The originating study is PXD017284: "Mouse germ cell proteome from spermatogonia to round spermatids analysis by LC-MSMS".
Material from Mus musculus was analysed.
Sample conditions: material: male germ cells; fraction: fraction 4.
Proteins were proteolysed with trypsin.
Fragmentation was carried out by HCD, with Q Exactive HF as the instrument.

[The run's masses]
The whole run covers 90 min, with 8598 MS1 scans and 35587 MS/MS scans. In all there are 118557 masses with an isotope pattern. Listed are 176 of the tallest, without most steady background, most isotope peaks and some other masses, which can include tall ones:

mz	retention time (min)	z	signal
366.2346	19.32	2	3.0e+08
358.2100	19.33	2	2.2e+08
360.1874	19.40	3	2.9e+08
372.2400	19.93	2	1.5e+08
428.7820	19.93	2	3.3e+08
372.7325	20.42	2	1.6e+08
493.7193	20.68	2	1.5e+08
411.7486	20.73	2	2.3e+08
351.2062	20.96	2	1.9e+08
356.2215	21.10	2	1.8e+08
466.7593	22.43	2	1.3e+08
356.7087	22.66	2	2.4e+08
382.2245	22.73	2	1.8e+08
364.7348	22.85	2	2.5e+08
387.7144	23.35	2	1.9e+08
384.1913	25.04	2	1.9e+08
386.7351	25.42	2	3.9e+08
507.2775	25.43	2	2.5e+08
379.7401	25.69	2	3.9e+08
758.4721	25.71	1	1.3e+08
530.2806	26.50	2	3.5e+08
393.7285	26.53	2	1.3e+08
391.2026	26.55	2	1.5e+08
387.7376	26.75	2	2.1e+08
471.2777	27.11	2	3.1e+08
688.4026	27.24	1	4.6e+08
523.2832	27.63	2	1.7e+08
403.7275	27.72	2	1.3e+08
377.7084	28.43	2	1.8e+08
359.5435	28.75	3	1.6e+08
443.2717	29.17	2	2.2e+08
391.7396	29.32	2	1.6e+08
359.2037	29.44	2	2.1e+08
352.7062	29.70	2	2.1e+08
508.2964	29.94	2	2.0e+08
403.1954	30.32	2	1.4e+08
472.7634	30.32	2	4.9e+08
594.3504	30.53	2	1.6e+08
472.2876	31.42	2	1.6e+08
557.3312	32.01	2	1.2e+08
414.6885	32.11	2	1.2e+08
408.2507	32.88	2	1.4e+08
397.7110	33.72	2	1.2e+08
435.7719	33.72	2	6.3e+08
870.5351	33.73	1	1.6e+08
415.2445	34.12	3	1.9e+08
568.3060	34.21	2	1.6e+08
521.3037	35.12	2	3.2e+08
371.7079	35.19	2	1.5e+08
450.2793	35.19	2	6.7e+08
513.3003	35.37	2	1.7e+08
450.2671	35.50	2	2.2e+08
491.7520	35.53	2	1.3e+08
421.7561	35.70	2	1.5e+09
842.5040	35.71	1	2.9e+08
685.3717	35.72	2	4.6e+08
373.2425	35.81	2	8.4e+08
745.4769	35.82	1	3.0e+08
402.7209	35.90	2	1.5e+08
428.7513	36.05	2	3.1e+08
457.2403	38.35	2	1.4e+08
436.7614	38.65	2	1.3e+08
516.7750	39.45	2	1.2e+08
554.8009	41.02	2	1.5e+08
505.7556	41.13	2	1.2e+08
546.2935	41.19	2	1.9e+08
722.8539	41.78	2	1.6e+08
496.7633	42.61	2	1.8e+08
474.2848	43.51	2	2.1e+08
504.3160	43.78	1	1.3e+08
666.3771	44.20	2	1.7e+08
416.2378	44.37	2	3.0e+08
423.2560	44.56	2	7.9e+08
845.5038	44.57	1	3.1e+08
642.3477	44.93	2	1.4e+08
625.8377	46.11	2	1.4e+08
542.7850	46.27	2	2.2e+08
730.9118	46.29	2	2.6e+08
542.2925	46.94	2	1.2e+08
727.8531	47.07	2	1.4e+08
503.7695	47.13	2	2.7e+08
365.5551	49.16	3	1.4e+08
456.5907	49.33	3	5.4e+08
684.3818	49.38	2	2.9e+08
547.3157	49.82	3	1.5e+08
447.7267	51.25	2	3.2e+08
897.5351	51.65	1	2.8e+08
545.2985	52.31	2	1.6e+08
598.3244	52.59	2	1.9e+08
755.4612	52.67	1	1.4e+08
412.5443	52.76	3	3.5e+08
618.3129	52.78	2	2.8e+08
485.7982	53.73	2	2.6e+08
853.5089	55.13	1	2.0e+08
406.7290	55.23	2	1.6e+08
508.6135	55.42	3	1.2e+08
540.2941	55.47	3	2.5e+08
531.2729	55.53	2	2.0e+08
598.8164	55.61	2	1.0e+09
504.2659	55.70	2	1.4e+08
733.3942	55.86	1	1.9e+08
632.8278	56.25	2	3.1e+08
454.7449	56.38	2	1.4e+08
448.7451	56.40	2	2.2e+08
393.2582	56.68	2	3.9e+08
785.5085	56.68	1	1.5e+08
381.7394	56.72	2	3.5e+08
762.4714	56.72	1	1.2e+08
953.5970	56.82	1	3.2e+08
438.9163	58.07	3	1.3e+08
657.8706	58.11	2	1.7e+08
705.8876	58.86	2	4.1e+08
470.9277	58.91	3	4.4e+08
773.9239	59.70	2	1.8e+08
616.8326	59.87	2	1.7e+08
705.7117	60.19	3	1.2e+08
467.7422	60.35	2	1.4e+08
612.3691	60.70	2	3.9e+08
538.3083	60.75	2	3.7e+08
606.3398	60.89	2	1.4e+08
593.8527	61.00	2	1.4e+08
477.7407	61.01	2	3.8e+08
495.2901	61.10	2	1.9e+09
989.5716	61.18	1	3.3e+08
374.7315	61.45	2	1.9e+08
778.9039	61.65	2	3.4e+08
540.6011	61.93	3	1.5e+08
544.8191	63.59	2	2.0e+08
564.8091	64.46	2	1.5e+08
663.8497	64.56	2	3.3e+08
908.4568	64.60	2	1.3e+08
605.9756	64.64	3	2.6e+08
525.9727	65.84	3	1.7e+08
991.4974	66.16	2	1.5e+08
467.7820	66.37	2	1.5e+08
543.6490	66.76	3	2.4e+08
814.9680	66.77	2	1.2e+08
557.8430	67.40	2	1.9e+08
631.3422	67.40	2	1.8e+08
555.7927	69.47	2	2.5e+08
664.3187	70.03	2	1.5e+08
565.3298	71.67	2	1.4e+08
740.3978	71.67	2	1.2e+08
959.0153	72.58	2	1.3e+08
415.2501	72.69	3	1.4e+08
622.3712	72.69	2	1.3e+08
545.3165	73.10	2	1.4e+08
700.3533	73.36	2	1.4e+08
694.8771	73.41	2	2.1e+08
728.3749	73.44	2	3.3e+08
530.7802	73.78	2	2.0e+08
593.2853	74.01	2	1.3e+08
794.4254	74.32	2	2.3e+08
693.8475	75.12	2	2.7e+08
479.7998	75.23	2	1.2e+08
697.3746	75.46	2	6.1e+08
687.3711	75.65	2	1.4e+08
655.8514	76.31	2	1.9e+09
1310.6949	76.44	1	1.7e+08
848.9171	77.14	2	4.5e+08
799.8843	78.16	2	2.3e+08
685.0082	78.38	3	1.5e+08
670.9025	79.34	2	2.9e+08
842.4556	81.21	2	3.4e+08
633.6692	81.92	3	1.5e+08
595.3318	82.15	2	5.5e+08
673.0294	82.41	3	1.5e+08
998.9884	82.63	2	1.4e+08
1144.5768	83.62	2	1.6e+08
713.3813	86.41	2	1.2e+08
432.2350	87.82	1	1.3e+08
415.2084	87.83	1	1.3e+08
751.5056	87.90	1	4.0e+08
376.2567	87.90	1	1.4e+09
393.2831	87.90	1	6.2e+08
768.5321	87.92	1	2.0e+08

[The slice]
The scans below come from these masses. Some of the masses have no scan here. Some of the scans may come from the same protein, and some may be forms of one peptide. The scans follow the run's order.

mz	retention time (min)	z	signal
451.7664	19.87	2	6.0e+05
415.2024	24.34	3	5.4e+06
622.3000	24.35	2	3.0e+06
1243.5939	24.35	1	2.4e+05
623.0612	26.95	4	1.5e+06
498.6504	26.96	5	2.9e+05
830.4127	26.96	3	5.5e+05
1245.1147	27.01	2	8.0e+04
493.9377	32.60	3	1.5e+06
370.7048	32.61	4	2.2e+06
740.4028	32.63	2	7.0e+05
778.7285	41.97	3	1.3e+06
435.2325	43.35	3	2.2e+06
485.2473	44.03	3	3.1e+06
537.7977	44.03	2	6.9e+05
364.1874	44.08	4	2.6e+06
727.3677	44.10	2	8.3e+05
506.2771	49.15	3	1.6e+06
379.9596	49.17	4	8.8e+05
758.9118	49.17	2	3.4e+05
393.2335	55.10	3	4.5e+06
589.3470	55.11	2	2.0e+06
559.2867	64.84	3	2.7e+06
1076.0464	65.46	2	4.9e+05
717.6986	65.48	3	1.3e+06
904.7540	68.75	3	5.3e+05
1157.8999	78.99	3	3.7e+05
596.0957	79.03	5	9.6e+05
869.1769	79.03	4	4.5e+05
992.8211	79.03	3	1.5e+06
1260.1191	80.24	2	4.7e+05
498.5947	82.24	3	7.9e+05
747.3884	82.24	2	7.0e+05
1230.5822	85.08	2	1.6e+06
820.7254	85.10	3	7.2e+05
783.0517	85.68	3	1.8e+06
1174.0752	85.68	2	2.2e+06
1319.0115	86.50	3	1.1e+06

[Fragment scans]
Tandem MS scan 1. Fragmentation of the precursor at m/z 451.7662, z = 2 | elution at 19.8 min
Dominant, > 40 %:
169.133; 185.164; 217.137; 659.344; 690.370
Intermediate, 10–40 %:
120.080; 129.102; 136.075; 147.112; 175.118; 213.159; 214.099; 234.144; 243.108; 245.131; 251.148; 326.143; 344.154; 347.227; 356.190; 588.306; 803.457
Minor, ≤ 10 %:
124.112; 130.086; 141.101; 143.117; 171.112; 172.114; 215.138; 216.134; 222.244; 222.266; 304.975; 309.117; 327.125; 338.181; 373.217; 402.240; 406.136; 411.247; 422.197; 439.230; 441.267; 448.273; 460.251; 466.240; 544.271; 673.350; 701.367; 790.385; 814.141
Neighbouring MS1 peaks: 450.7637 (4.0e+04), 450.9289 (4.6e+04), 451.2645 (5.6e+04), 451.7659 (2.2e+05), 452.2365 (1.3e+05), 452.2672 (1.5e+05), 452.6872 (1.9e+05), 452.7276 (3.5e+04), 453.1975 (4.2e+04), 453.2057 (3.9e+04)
ID: VINQTLSK
Confidence in the match: 0.99
Protein: Tubulin delta chain (Tubd1, Q9R1K7)
What each peak is: a2 = 185.164, y6 = 690.370, y1-H2O = 129.102, b2 = 213.159, internal-NQT-H2O = 326.143, y1 = 147.112, y2 = 234.144, y7 = 803.457, internal-NQT = 344.154, y3 = 347.227, internal-INQ = 356.190, y4 = 448.273, y6-NH3 = 673.350, y1-NH3 = 130.086, y2-H2O = 216.134
Apparently also in the isolation window: LMAGASPTR, charge 2, m/z 452.24; its peaks: y1 = 175.118, b2 = 245.131, y3 = 373.217, y4 = 460.251, y6 = 588.306, y7 = 659.344, y8 = 790.385

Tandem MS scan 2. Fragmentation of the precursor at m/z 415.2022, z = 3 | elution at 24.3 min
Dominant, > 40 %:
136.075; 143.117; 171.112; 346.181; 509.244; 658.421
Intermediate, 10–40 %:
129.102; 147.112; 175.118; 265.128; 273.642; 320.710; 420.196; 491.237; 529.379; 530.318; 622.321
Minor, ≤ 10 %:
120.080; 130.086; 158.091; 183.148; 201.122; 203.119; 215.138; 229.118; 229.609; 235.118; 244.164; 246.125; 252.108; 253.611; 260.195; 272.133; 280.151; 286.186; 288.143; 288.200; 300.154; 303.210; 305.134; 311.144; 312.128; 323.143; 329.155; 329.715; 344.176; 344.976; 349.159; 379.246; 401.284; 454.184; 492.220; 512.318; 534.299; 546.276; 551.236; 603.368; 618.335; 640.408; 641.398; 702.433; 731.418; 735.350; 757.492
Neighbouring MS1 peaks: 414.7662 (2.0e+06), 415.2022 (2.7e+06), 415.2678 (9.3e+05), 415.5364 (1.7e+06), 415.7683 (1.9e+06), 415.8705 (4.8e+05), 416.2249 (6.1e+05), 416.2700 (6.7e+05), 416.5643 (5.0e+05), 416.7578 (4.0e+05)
ID: APHNAMLYGNR
Confidence in the match: 0.99
Protein: WD and tetratricopeptide repeats protein 1 (Wdtc1, Q80ZK9)
What each peak is: y4 = 509.244, imm(Y) = 136.075, y3 = 346.181, y1 = 175.118, y5 = 622.321, b4 = 420.196, b5 = 491.237, b5++ = 246.125, y4-NH3 = 492.220, internal-HNA = 323.143, y1-NH3 = 158.091, y3-NH3 = 329.155, b3-H2O = 288.143, internal-HNAM = 454.184, y2-NH3 = 272.133, internal-PHNAM = 551.236, internal-PHN = 349.159, b7 = 735.350

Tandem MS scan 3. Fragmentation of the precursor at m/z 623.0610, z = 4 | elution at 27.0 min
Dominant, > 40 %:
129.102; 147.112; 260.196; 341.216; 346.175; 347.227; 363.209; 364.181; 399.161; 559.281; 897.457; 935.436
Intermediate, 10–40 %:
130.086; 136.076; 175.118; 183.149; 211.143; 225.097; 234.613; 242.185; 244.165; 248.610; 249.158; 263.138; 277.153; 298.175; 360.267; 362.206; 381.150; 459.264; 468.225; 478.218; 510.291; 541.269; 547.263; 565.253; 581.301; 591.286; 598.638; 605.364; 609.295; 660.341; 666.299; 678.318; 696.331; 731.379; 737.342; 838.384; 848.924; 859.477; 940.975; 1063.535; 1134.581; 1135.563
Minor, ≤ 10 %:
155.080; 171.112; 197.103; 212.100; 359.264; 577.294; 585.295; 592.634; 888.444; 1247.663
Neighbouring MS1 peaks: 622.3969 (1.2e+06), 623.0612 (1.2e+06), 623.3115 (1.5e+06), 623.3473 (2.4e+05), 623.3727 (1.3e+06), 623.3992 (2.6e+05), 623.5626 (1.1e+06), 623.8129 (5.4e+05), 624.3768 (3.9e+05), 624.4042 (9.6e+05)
ID: HSSSPLSPGGPTHLAKPTATSSSER
Confidence in the match: 0.99
Protein: Nuclear receptor corepressor 2 (Ncor2, Q9WU42)
What each peak is: b4 = 399.161, y11-NH3++ = 559.281, y9 = 935.436, y18++ = 897.457, b6 = 609.295, b2 = 225.097, y6 = 666.299, b7-H2O = 678.318, b4-H2O = 381.150, y1 = 175.118, y5 = 565.253, y7 = 737.342, b5++ = 248.610, y18+++ = 598.638, y17++ = 848.924, y11 = 1134.581, b7 = 696.331, y9++ = 468.225, y8 = 838.384, internal-SPL = 298.175, internal-PGGPTH = 547.263, y19++ = 940.975, a6 = 581.301, b6-H2O = 591.286, y10 = 1063.535, y4 = 478.218, internal-PL-CO = 183.149, internal-PL = 211.143, y12 = 1247.663, internal-PGG = 212.100, a2 = 197.103, internal-PG = 155.080, y18-H2O++ = 888.444

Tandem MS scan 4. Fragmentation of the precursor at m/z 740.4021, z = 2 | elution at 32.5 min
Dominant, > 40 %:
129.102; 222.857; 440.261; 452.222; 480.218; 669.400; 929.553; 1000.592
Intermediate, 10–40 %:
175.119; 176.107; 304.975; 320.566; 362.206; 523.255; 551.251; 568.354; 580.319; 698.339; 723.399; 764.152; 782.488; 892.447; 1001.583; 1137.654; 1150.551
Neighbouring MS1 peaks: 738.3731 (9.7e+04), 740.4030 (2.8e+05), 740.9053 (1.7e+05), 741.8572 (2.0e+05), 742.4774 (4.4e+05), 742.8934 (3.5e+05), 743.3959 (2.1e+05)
ID: VDAGHAFLTKPPAR
Confidence in the match: 0.99
Protein: Nuclear receptor corepressor 2 (Ncor2, Q9WU42)
What each peak is: y4 = 440.261, y9 = 1000.592, y8 = 929.553, y6 = 669.400, a5 = 452.222, b5 = 480.218, y1 = 175.119, y5 = 568.354, y7 = 782.488, y10 = 1137.654, b6 = 551.251, internal-FLT = 362.206

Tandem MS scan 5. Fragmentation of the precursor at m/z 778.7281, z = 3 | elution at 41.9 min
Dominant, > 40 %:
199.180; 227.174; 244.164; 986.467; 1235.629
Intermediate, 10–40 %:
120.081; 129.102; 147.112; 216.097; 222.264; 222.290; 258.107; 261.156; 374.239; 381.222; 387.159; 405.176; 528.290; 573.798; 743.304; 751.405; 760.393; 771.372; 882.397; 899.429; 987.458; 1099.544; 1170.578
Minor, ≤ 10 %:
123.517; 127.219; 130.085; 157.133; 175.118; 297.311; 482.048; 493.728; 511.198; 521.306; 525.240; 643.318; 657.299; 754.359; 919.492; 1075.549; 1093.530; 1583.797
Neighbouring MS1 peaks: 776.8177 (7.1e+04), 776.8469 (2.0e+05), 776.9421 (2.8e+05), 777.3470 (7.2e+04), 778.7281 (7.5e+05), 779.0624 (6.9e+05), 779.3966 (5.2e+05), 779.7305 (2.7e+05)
ID: IIVNSHSPASSAAISQQDFHPK
Confidence in the match: 0.99
Protein: Ubiquitin carboxyl-terminal hydrolase 24 (Usp24, B1AY13)
What each peak is: y8 = 986.467, a2 = 199.180, y2 = 244.164, b2 = 227.174, b13 = 1235.629, y1-H2O = 129.102, y3 = 381.222, y1 = 147.112, y9 = 1099.544, y6 = 771.372, internal-SQ = 216.097, y7-NH3 = 882.397, b7 = 751.405, b12-H2O++ = 573.798, imm(F) = 120.081, y7 = 899.429, y10 = 1170.578, y4 = 528.290, y5 = 643.318, b9 = 919.492, y1-NH3 = 130.085, b11-H2O = 1075.549, y8++ = 493.728

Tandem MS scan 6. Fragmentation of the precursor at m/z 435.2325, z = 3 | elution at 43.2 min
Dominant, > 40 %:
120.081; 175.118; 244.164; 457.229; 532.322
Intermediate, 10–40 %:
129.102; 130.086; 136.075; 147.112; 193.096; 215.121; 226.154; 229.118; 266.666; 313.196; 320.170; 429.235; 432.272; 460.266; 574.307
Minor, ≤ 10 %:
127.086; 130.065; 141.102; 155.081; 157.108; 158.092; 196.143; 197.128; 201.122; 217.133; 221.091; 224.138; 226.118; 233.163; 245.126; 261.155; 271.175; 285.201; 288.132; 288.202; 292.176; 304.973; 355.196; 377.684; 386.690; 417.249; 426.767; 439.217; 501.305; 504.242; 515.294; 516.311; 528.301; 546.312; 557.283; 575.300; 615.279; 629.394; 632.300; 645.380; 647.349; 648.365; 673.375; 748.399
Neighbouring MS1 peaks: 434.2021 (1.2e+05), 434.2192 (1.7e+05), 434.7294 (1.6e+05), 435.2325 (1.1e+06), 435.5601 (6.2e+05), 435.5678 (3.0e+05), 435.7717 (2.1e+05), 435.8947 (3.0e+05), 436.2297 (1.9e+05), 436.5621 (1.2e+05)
ID: RYHVTDPFIR
Confidence in the match: 0.99
Protein: WD and tetratricopeptide repeats protein 1 (Wdtc1, Q80ZK9)
What each peak is: y4 = 532.322, b3 = 457.229, imm(F) = 120.081, y1 = 175.118, imm(Y) = 136.075, b3++ = 229.118, p-H2O+++ = 429.235, b2 = 320.170, y4++ = 266.666, y6 = 748.399, internal-PF = 245.126, b3-H2O = 439.217, internal-PF-CO = 217.133, y2 = 288.202, y2-NH3 = 271.175, y1-NH3 = 158.092, y4-NH3 = 515.294, b6++ = 386.690, a2 = 292.176, y5 = 647.349, b6-H2O++ = 377.684, y1-H2O = 157.108, internal-VT = 201.122
Apparently also in the isolation window: RGVFNVQMEPK, charge 3, m/z 435.56; its peaks: y1 = 147.112, y2 = 244.164, b3 = 313.196, b4 = 460.266, b5 = 574.307, b6 = 673.375

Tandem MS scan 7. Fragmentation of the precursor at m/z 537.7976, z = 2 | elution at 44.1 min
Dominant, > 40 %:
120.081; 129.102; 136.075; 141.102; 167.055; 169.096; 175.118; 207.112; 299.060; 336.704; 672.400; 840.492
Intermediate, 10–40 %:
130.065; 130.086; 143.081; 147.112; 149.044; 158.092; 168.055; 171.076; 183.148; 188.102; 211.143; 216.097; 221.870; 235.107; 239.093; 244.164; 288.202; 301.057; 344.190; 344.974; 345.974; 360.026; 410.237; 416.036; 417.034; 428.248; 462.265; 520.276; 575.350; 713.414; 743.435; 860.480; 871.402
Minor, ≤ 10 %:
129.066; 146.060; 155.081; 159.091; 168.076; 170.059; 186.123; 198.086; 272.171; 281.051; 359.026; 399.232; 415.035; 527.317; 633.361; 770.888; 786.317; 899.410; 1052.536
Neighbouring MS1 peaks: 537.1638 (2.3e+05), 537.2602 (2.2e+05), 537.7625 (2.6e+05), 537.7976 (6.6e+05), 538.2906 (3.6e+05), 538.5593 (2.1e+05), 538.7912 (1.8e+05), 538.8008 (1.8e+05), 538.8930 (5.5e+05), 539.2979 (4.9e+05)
ID: AYPAPLTSVR
Confidence in the match: 0.99
Protein: Zinc finger FYVE domain-containing protein 16 (Zfyve16, Q80U44)
What each peak is: imm(Y) = 136.075, y6 = 672.400, y1 = 175.118, y8 = 840.492, a2 = 207.112, y6++ = 336.704, y4 = 462.265, y7 = 743.435, y1-NH3 = 158.092, b2 = 235.107, y5 = 575.350, y3-NH3 = 344.190

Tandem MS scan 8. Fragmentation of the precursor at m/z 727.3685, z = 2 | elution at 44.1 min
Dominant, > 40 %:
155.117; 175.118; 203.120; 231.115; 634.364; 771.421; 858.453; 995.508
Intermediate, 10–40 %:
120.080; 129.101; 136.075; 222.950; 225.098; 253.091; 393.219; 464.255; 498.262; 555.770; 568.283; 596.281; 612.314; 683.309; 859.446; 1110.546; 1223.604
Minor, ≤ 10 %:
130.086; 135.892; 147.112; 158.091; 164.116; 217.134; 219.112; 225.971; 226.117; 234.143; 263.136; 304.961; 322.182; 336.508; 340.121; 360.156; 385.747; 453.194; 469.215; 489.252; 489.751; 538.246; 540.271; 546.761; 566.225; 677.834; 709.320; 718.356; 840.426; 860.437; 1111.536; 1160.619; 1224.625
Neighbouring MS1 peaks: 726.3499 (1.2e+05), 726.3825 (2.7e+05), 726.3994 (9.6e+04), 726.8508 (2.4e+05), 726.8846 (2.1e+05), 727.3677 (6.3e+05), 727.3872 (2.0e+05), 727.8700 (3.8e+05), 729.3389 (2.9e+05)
ID: VMLDHSHGLAAFR
Confidence in the match: 0.99
Protein: Gamma-glutamylaminecyclotransferase (Ggact, Q923B0)
What each peak is: y8 = 858.453, y7 = 771.421, a2 = 203.120, y1 = 175.118, y6 = 634.364, b2 = 231.115, y9 = 995.508, y9++ = 498.262, y10 = 1110.546, internal-HS = 225.098, a5 = 568.283, internal-DH = 253.091, imm(F) = 120.080, y4 = 464.255, y11++ = 612.314, y11 = 1223.604, b6 = 683.309, b5 = 596.281, y10++ = 555.770, y3 = 393.219, y9-NH3++ = 489.751, y9-H2O++ = 489.252, y12++ = 677.834, internal-AF = 219.112, y2 = 322.182, p-H2O++ = 718.356, internal-DHS = 340.121, internal-MLD = 360.156, y8-H2O = 840.426, y1-NH3 = 158.091, y10-H2O++ = 546.761

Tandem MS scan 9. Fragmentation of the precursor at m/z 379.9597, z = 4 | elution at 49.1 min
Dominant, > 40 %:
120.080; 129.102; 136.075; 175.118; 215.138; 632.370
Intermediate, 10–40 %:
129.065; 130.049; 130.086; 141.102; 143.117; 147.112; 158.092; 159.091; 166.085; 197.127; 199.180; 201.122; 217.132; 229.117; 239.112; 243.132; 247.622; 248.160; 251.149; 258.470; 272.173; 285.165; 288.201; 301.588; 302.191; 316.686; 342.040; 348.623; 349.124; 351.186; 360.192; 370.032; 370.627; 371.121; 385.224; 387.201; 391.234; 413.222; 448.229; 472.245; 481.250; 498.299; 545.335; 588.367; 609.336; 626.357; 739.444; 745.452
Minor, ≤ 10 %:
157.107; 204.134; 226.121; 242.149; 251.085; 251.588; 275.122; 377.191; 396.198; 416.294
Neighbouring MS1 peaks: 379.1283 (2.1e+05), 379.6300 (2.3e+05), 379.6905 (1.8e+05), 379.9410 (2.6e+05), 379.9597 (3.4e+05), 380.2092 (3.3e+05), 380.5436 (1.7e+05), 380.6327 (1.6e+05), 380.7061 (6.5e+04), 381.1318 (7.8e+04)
ID: RQQMDLISELKR
Confidence in the match: 0.99
Protein: Formin-like protein 1 (Fmnl1, Q9JL26)
What each peak is: y1 = 175.118, y5 = 632.370, b3 = 413.222, b2 = 285.165, a3 = 385.224, y6 = 745.452, y1-NH3 = 158.092, y4 = 545.335, y5++ = 316.686, b3-NH3 = 396.198, y3 = 416.294, y1-H2O = 157.107

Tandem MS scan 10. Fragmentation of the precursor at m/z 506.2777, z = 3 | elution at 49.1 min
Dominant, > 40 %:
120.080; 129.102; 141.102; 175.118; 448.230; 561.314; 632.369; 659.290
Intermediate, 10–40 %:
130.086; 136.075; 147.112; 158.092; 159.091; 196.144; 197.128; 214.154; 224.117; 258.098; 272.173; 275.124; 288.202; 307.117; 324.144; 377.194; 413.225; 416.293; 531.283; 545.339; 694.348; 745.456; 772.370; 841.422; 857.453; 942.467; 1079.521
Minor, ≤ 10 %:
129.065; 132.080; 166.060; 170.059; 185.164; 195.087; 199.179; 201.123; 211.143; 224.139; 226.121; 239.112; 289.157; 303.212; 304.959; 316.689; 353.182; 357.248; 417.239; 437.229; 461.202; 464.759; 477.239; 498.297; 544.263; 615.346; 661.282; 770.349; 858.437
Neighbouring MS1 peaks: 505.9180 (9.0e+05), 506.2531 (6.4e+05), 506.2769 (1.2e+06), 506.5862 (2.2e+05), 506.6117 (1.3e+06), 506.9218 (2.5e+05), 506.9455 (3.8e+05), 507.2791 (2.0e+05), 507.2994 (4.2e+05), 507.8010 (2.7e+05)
The same neutral mass as scan 9, at another charge and at about the same time. Shared peaks include that scan's b3, y1, y3, y4, y5, y5++ and y6.
ID: RQQMDLISELKR
Confidence in the match: 0.99
Protein: Formin-like protein 1 (Fmnl1, Q9JL26)
What each peak is: y5 = 632.369, b5 = 659.290, y1 = 175.118, b6 = 772.370, y3 = 416.293, b3 = 413.225, y6 = 745.456, y4 = 545.339, y1-NH3 = 158.092, y5++ = 316.689, y5-NH3 = 615.346, y2 = 303.212, b4 = 544.263

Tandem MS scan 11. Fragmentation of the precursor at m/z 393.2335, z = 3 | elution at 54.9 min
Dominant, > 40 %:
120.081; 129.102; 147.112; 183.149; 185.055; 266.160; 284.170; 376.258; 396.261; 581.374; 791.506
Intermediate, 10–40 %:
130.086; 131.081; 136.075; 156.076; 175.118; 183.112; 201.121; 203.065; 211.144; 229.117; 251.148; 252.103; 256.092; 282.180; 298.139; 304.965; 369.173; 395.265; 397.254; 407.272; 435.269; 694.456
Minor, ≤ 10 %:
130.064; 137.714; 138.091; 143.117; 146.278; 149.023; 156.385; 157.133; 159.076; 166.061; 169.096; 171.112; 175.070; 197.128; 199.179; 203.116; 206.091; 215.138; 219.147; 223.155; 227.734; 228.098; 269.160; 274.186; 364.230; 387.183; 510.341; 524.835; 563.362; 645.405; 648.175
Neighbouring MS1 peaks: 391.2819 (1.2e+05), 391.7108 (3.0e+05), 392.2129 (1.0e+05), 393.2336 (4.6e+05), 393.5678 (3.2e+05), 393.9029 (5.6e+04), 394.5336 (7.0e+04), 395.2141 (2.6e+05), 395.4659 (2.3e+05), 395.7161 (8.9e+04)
ID: IDSAPLALLHK
Confidence in the match: 0.99
Protein: Serine/threonine-protein kinase Chk1 (Chek1, O35280)
What each peak is: y5 = 581.374, y2 = 284.170, y1-H2O = 129.102, y7 = 791.506, y7++ = 396.261, y1 = 147.112, y2-H2O = 266.160, a2 = 201.121, y1-NH3 = 130.086, y3 = 397.254, y6 = 694.456, internal-APL = 282.180, internal-PLAL = 395.265, b2 = 229.117, internal-ALLH = 435.269, b3-H2O = 298.139, b4-H2O = 369.173, y4 = 510.341, internal-PLALLH = 645.405, b4 = 387.183, internal-LLH = 364.230

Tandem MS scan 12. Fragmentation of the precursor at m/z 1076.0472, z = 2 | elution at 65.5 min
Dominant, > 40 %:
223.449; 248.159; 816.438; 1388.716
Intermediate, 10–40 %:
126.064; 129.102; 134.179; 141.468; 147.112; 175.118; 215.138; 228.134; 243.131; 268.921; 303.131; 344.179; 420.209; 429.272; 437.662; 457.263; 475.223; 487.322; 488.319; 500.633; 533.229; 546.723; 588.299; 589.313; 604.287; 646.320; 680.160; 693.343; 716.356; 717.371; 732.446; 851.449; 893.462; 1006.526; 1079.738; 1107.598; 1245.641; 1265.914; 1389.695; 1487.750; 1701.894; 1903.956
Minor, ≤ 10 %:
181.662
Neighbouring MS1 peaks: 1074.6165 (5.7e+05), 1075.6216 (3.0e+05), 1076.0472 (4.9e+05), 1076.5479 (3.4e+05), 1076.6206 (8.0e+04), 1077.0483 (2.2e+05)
ID: TSNFTLVGSHTLSLSSVGDTK
Confidence in the match: 0.99
Protein: Anillin (Anln, Q8K298)
What each peak is: y14 = 1388.716, y2 = 248.159, y4 = 420.209, y15 = 1487.750, y9 = 893.462, y7 = 693.343, y6-H2O = 588.299, y11 = 1107.598, b6-H2O = 646.320, b5-H2O = 533.229, y1 = 147.112, b19 = 1903.956, y10 = 1006.526, y17 = 1701.894, y17++ = 851.449, y1-H2O = 129.102, b3 = 303.131, internal-TL = 215.138

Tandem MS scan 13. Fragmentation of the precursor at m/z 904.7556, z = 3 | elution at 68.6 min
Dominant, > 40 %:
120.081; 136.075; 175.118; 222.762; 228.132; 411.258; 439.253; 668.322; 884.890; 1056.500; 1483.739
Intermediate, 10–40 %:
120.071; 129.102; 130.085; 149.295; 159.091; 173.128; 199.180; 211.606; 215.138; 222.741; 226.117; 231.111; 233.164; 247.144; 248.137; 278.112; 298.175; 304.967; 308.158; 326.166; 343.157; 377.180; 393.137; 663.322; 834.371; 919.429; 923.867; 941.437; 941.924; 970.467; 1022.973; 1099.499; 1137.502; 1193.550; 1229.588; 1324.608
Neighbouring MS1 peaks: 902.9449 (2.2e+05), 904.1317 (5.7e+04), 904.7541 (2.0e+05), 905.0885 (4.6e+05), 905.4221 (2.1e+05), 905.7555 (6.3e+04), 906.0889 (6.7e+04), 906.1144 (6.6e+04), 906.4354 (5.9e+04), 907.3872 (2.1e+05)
ID: (-17.03)-QTIINDYITSQQMHHNAASAMAQR
Confidence in the match: 0.99
Protein: Nuclear receptor corepressor 2 (Ncor2, Q9WU42)
What each peak is: y16++ = 884.890, y1 = 175.118, imm(Y) = 136.075, a4 = 411.258, b6 = 668.322, b4 = 439.253, y10 = 1056.500, internal-IN = 228.132, internal-NDY = 393.137, b3-H2O = 308.158, y20++ = 1137.502, internal-IND = 343.157, a3 = 298.175, y9 = 919.429, y11 = 1193.550, internal-TI = 215.138, y17++ = 941.437, y12 = 1324.608, y18++ = 1022.973, b3 = 326.166, y15++ = 834.371, y6 = 663.322

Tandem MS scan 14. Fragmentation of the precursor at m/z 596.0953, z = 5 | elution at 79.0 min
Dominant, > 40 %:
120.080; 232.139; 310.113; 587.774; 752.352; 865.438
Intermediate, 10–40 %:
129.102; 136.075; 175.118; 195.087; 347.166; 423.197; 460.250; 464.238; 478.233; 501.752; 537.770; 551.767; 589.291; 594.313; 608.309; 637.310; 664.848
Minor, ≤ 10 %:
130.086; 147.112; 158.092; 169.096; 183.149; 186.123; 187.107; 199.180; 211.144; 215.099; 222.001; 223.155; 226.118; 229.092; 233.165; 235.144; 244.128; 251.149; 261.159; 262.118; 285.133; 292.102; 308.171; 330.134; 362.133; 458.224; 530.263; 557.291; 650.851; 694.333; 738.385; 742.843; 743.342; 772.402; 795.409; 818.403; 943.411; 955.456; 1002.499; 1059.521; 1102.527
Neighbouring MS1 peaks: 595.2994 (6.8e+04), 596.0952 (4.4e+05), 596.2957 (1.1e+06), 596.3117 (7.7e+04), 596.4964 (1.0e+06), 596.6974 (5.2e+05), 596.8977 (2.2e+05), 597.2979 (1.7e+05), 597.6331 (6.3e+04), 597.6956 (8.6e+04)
ID: VDDKVNFHFILFNNVDGHLYELDGR
Confidence in the match: 0.99
Protein: Ubiquitin carboxyl-terminal hydrolase isozyme L1 (Uchl1, Q9R0P9)
What each peak is: imm(F) = 120.080, y2 = 232.139, y6 = 752.352, y7 = 865.438, internal-DGH = 310.113, y10++ = 587.774, b9++ = 551.767, y3 = 347.166, imm(Y) = 136.075, y5 = 589.291, b8++ = 478.233, b10++ = 608.309, y4 = 460.250, b11++ = 664.848, internal-GH = 195.087, internal-DGHL = 423.197, y8++ = 501.752, y1 = 175.118, y11++ = 637.310, b2 = 215.099, b8 = 955.456, internal-FI-CO = 233.165, b7 = 818.403, internal-NF = 262.118, internal-FI = 261.159, b13++ = 795.409, y1-NH3 = 158.092, a2 = 187.107, y9++ = 530.263, internal-NN = 229.092, internal-GHL = 308.171, internal-HL = 251.149, b12++ = 738.385, internal-DK = 244.128, y12++ = 694.333, b9 = 1102.527, b4 = 458.224, y9 = 1059.521, internal-HL-CO = 223.155, y13-NH3++ 13C = 743.342, b5 = 557.291, internal-FH = 285.133, y8 = 1002.499, y13-NH3++ = 742.843

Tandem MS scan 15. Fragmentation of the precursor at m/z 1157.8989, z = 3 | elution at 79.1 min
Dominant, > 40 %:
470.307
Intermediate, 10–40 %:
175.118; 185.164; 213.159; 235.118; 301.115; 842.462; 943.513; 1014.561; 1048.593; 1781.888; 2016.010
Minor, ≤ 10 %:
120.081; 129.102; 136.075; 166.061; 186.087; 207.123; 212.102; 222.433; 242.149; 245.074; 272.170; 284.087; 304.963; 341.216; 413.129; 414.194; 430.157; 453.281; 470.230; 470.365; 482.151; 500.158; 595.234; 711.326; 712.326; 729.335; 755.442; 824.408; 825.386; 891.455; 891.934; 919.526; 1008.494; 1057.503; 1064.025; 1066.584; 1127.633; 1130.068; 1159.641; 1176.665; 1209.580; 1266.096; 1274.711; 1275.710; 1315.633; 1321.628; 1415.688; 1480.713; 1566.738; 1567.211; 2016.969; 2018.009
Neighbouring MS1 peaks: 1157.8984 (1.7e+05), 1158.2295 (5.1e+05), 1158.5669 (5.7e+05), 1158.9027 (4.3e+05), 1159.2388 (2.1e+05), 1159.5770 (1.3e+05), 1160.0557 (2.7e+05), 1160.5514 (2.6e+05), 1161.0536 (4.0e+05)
ID: VLQGDESIVNC(+57.02)LQPHPSYC(+57.02)FLATSGIDPVVR
Confidence in the match: 0.99
Protein: WD and tetratricopeptide repeats protein 1 (Wdtc1, Q80ZK9)
What each peak is: y4 = 470.307, a2 = 185.164, y16 = 1781.888, y1 = 175.118, internal-PH = 235.118, b2 = 213.159, y10 = 1014.561, y18 = 2016.010, internal-QGD = 301.115, y9 = 943.513, y8 = 842.462, internal-LQ = 242.149, y18++ = 1008.494, y22++ = 1266.096, b23++ = 1315.633, b3 = 341.216, y11 = 1127.633, internal-QGDE = 430.157, imm(Y) = 136.075, y7 = 755.442, y12 13C = 1275.710, b7-NH3 = 712.326, internal-LQGD = 414.194, b8-NH3 = 825.386, y19-NH3++ = 1064.025, internal-PH-CO = 207.123, b7-H2O = 711.326, internal-QG = 186.087, y25++ = 1415.688, b7 = 729.335, internal-DE = 245.074, b8-H2O = 824.408, imm(F) = 120.081, y12 = 1274.711, y4-NH3 = 453.281, y16++ = 891.455

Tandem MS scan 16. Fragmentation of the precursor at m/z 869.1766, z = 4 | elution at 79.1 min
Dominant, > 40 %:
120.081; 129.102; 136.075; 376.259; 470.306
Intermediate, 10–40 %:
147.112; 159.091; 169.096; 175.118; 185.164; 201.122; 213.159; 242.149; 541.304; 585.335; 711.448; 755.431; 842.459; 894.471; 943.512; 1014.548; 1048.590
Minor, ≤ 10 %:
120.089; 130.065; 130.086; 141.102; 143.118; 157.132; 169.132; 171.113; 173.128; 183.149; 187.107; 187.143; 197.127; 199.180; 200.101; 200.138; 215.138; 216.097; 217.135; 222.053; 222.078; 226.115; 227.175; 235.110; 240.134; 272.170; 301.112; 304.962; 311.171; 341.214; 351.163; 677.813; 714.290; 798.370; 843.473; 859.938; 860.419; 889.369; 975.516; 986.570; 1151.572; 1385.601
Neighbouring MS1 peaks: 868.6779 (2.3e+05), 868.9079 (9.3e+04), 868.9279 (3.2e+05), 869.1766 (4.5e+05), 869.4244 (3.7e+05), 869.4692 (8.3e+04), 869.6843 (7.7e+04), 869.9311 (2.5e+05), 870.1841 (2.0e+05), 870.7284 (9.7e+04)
ID: VLQGDESIVNC(+57.02)LQPHPSYC(+57.02)FLATSGIDPVVR isolated at M+2
Confidence in the match: 0.85
Protein: WD and tetratricopeptide repeats protein 1 (Wdtc1, Q80ZK9)
What each peak is: y4 = 470.306, imm(F) = 120.081, imm(Y) = 136.075, y7 = 755.431, y1 = 175.118, y9 = 943.512, a2 = 185.164, y8 = 842.459, internal-SI = 201.122, b2 = 213.159, y10 = 1014.548, internal-LQ = 242.149, y5 = 585.335, internal-PV = 197.127, internal-PV-CO = 169.132, internal-SI-CO = 173.128, b3 = 341.214, internal-QP = 226.115, internal-QGD = 301.112, internal-GI-CO = 143.118, internal-GI = 171.113

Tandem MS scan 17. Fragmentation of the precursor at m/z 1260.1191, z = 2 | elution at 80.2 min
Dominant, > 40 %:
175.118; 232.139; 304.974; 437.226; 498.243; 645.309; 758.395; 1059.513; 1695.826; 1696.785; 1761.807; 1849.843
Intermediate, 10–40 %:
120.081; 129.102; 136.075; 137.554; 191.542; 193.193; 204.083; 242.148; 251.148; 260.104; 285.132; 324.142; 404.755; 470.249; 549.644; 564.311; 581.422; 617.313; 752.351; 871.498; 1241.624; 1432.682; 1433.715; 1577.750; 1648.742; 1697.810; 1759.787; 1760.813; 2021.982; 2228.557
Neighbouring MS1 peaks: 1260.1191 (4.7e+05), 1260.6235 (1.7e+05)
Relative to scan 14, the neutral mass is about 457.22 Da lighter. Recurring here: that scan's y1, y2, y6 and y9. Moved by the same mass: scan 14's b8 to 498.243 (b4 here), b9 to 645.309 (b5 here).
ID: VNFHFILFNNVDGHLYELDGR
Confidence in the match: 0.90
Protein: Ubiquitin carboxyl-terminal hydrolase isozyme L1 (Uchl1, Q9R0P9)
What each peak is: y1 = 175.118, y9 = 1059.513, y2 = 232.139, b5 = 645.309, b4 = 498.243, b6 = 758.395, y14 = 1648.742, imm(Y) = 136.075, imm(F) = 120.081, y17 = 2021.982, a5 = 617.313, y6 = 752.351, a4 = 470.249

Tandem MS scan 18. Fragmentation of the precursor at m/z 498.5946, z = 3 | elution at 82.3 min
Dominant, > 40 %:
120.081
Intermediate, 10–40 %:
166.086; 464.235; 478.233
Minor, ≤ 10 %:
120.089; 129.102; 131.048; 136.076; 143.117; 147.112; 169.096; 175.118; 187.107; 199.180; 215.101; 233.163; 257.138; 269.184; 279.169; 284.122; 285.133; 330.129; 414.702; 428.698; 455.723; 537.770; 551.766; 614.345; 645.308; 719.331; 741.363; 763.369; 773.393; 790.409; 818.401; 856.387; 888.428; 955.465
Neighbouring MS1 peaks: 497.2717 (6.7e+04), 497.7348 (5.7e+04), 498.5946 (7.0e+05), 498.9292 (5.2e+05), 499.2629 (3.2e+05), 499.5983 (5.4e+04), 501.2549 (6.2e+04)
Against scan 14, this peptide measures about 1482.68 Da lighter. The peaks in common include scan 14's b2, b7, b8, b8++ and b9++.
ID: VDDKVNFHFILF
Confidence in the match: 0.99
Protein: Ubiquitin carboxyl-terminal hydrolase isozyme L1 (Uchl1, Q9R0P9)
What each peak is: imm(F) = 120.081, y1 = 166.086, b8++ = 478.233, b7 = 818.401, b2 = 215.101, b8 = 955.465, a2 = 187.107, b9++ = 551.766, internal-FH = 285.133, y2 = 279.169, internal-FH-CO = 257.138, a7 = 790.409, b3 = 330.129

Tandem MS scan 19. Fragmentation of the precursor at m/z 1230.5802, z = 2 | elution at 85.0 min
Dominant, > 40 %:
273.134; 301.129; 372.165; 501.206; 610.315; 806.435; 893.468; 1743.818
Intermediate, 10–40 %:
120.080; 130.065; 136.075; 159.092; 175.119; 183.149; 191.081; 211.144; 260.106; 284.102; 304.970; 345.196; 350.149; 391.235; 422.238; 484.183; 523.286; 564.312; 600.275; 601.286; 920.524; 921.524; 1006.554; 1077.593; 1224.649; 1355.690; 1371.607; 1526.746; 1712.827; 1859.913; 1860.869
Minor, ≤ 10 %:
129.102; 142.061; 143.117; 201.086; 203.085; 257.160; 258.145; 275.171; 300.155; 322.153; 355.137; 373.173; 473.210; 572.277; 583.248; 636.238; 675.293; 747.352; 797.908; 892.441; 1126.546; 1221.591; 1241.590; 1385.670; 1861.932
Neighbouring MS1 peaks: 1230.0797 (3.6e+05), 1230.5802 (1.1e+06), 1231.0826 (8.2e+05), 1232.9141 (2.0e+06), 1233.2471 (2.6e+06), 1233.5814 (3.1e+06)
ID: NWAEVFGEGNMFAISPVSTFQK isolated at M+1
Confidence in the match: 0.99
Protein: Ubiquitin carboxyl-terminal hydrolase 24 (Usp24, B1AY13)
What each peak is: y8 = 893.468, b2 = 301.129, y7 = 806.435, b3 = 372.165, b4 = 501.206, a2 = 273.134, y5 = 610.315, y10 = 1077.593, y16 = 1712.827, y17 = 1859.913, y11 = 1224.649, b5 = 600.275, imm(W) = 159.092, imm(F) = 120.080, y9 = 1006.554, y14 = 1526.746, internal-MFA = 350.149, y3 = 422.238, y4 = 523.286, y12 = 1355.690, b2-NH3 = 284.102, b4-NH3 = 484.183, a5 = 572.277, y2 = 275.171, internal-AE = 201.086, b3-NH3 = 355.137, b6 = 747.352, y2-NH3 = 258.145, p-NH3++ = 1221.591, internal-AEV = 300.155, a4 = 473.210, b5-NH3 = 583.248, y1-H2O = 129.102, y2-H2O = 257.160

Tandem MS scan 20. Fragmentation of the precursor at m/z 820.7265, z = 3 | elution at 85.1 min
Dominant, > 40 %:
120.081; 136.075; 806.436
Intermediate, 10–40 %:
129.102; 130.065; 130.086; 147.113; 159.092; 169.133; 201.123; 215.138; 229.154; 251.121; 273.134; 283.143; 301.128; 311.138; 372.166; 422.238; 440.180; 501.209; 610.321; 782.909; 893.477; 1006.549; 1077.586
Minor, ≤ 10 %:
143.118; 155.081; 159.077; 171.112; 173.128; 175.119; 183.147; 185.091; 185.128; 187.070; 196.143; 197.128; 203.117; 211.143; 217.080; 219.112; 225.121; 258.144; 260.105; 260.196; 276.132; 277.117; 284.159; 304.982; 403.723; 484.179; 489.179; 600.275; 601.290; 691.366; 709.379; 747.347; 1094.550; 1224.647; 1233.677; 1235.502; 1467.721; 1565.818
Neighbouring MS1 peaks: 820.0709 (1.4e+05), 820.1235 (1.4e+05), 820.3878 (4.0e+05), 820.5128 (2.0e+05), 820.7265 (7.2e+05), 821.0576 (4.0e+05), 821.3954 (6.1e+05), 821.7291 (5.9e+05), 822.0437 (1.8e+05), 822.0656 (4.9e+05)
ID: NWAEVFGEGNMFAISPVSTFQK isolated at M+1
Confidence in the match: 0.99
Protein: Ubiquitin carboxyl-terminal hydrolase 24 (Usp24, B1AY13)
What each peak is: imm(F) = 120.081, y7 = 806.436, y8 = 893.477, a2 = 273.134, b2 = 301.128, y5 = 610.321, y1 = 147.113, y1-H2O = 129.102, imm(W) = 159.092, internal-IS = 201.123, b3 = 372.166, y10 = 1077.586, b4 = 501.209, y3 = 422.238, y1-NH3 = 130.086, y9 = 1006.549, internal-PV-CO = 169.133, y2-NH3 = 258.144, internal-GE = 187.070, b11 = 1235.502, b5 = 600.275, b6 = 747.347, internal-IS-CO = 173.128, y11 = 1224.647, internal-GE-CO = 159.077, internal-SP = 185.091, internal-FQ = 276.132, internal-PV = 197.128, internal-AI = 185.128, y6 = 709.379, b4-NH3 = 484.179, y7++ = 403.723, internal-FA = 219.112, internal-SPV = 284.159, y6-H2O = 691.366

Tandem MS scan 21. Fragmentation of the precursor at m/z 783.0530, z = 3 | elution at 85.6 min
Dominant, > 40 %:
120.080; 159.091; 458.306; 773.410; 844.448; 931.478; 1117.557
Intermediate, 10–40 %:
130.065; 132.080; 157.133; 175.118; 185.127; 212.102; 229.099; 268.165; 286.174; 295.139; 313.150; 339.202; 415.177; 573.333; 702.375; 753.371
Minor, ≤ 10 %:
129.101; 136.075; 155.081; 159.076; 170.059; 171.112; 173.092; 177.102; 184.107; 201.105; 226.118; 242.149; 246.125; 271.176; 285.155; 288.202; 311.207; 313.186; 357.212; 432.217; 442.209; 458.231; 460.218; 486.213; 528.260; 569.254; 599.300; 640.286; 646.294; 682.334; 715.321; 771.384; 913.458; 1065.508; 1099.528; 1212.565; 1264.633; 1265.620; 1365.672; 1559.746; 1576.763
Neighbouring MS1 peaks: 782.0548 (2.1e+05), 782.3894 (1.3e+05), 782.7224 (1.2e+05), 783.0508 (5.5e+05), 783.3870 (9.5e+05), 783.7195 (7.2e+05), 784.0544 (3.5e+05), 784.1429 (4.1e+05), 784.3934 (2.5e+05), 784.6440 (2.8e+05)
ID: IATAPMWPNTFWSAAEDGLIR
Confidence in the match: 0.99
Protein: WD and tetratricopeptide repeats protein 1 (Wdtc1, Q80ZK9)
What each peak is: imm(W) = 159.091, y9 = 931.478, imm(F) = 120.080, y4 = 458.306, y7 = 773.410, y10 = 1117.557, y8 = 844.448, y6 = 702.375, y1 = 175.118, y5 = 573.333, b2 = 185.127, b3-H2O = 268.165, internal-PN = 212.102, internal-PM = 229.099, internal-PMW = 415.177, internal-PNT = 313.150, b7-H2O = 753.371, internal-PNT-H2O = 295.139, b3 = 286.174, b4-H2O = 339.202, a2 = 157.133, y11 = 1264.633, b7 = 771.384, internal-PM-CO = 201.105, y14 = 1576.763, internal-AT = 173.092, internal-PNTF = 460.218, internal-SA = 159.076, y2 = 288.202, internal-PNTFW = 646.294, internal-APMW = 486.213, b10-H2O = 1065.508, internal-AT-H2O = 155.081, y14-NH3 = 1559.746, y2-NH3 = 271.176, internal-GL = 171.112, internal-PN-CO = 184.107, y12 = 1365.672, b4 = 357.212

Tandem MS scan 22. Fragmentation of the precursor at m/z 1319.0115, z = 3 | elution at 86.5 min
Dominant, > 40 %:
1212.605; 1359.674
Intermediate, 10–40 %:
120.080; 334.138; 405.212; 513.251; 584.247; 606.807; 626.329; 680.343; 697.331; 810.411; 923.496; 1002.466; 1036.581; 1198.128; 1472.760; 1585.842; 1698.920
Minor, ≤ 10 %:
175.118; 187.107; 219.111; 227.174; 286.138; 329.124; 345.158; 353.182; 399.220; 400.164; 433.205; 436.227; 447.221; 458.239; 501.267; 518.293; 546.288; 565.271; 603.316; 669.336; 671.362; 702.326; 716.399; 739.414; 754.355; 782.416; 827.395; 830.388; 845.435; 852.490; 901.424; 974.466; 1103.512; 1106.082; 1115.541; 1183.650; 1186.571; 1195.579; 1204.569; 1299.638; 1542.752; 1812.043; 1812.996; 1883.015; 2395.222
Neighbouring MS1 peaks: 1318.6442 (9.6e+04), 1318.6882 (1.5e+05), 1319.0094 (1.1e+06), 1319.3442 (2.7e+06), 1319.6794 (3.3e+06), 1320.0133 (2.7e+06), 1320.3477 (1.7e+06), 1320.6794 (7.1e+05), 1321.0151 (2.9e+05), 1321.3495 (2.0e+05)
ID: FADVLGLEEETLGSVPSPAC(+57.02)ALLLLFPLTAQHENFR
Confidence in the match: 0.99
Protein: Ubiquitin carboxyl-terminal hydrolase isozyme L1 (Uchl1, Q9R0P9)
What each peak is: y10 = 1212.605, y11 = 1359.674, y12 = 1472.760, b3 = 334.138, y13 = 1585.842, internal-PSPAC(+57.02)A = 584.247, y21++ = 1198.128, a4 = 405.212, y14 = 1698.920, internal-PAC(+57.02)ALL = 626.329, y10++ = 606.807, imm(F) = 120.080, y11++ = 680.343, y8 = 1002.466, y7 = 901.424, b7 = 716.399, b4 = 433.205, y5 = 702.326, y6 = 830.388, b6 = 603.316, y21 = 2395.222, b5 = 546.288, internal-PAC(+57.02)A = 400.164, b11-H2O = 1186.571, internal-PSPA = 353.182, b8 = 845.435, b11 = 1204.569, y1 = 175.118, b10 = 1103.512, y3 = 436.227, internal-PAC(+57.02) = 329.124, b12-H2O = 1299.638, internal-ADVL = 399.220, y4 = 565.271, b9 = 974.466, internal-LL = 227.174, b15-H2O = 1542.752, b2 = 219.111, internal-ADV = 286.138, y10-NH3 = 1195.579, internal-SV = 187.107, y19++ = 1106.082, a5 = 518.293, y9 = 1115.541, internal-C(+57.02)ALL = 458.239, internal-C(+57.02)AL = 345.158

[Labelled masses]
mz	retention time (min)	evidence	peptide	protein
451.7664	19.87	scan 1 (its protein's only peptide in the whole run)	VINQTLSK	Tubd1 (rests on one peptide)
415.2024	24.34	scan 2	APHNAMLYGNR	Wdtc1
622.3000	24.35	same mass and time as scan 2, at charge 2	APHNAMLYGNR	Wdtc1
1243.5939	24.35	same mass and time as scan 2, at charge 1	APHNAMLYGNR	Wdtc1
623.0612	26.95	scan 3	HSSSPLSPGGPTHLAKPTATSSSER	Ncor2
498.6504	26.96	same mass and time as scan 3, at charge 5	HSSSPLSPGGPTHLAKPTATSSSER	Ncor2
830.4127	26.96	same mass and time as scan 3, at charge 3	HSSSPLSPGGPTHLAKPTATSSSER	Ncor2
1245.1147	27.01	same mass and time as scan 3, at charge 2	HSSSPLSPGGPTHLAKPTATSSSER	Ncor2
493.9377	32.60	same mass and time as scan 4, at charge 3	VDAGHAFLTKPPAR	Ncor2
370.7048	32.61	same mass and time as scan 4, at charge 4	VDAGHAFLTKPPAR	Ncor2
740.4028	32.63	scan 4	VDAGHAFLTKPPAR	Ncor2
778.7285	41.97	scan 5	IIVNSHSPASSAAISQQDFHPK	Usp24
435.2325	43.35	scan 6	RYHVTDPFIR	Wdtc1
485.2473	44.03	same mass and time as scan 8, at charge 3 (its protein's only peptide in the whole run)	VMLDHSHGLAAFR	Ggact (rests on one peptide)
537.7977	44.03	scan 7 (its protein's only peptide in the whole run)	AYPAPLTSVR	Zfyve16 (rests on one peptide)
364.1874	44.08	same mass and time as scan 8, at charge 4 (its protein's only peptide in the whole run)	VMLDHSHGLAAFR	Ggact (rests on one peptide)
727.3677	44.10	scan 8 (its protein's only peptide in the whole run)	VMLDHSHGLAAFR	Ggact (rests on one peptide)
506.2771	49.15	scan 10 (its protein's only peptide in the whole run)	RQQMDLISELKR	Fmnl1 (rests on one peptide)
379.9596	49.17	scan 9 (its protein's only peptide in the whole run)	RQQMDLISELKR	Fmnl1 (rests on one peptide)
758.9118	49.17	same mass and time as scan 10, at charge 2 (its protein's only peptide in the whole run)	RQQMDLISELKR	Fmnl1 (rests on one peptide)
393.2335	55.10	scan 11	IDSAPLALLHK	Chek1
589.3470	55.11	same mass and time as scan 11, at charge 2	IDSAPLALLHK	Chek1
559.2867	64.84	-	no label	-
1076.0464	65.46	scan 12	TSNFTLVGSHTLSLSSVGDTK	Anln
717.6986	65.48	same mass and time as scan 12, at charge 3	TSNFTLVGSHTLSLSSVGDTK	Anln
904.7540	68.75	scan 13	(-17.03)-QTIINDYITSQQMHHNAASAMAQR	Ncor2
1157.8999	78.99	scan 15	VLQGDESIVNC(+57.02)LQPHPSYC(+57.02)FLATSGIDPVVR	Wdtc1
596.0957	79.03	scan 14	VDDKVNFHFILFNNVDGHLYELDGR	Uchl1
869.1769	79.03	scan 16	VLQGDESIVNC(+57.02)LQPHPSYC(+57.02)FLATSGIDPVVR isolated at M+2	Wdtc1
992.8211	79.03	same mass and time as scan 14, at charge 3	VDDKVNFHFILFNNVDGHLYELDGR	Uchl1
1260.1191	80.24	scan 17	VNFHFILFNNVDGHLYELDGR	Uchl1
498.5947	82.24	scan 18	VDDKVNFHFILF	Uchl1
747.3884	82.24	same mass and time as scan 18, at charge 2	VDDKVNFHFILF	Uchl1
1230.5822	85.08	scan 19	NWAEVFGEGNMFAISPVSTFQK isolated at M+1	Usp24
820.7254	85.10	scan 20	NWAEVFGEGNMFAISPVSTFQK isolated at M+1	Usp24
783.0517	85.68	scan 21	IATAPMWPNTFWSAAEDGLIR	Wdtc1
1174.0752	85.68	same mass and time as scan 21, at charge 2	IATAPMWPNTFWSAAEDGLIR	Wdtc1
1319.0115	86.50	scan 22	FADVLGLEEETLGSVPSPAC(+57.02)ALLLLFPLTAQHENFR	Uchl1

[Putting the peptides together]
- Scans 2, 6, 15, 16 and 21: 4 peptides of WD and tetratricopeptide repeats protein 1 (Wdtc1, Q80ZK9). These scans cover residues 26-35, 140-160, 391-401 and 575-605 of its 677 residues.
- Scans 3, 4 and 13: 3 peptides of Nuclear receptor corepressor 2 (Ncor2, Q9WU42). These scans cover residues 1654-1677, 1743-1767 and 1911-1924 of its 2472 residues.
- Scans 5, 19 and 20: 2 peptides of Ubiquitin carboxyl-terminal hydrolase 24 (Usp24, B1AY13). These scans cover residues 251-272 and 1603-1624 of its 2617 residues.
- Scans 14, 17, 18 and 22: 4 peptides of Ubiquitin carboxyl-terminal hydrolase isozyme L1 (Uchl1, Q9R0P9). These scans cover residues 28-63 and 154-178 of its 223 residues.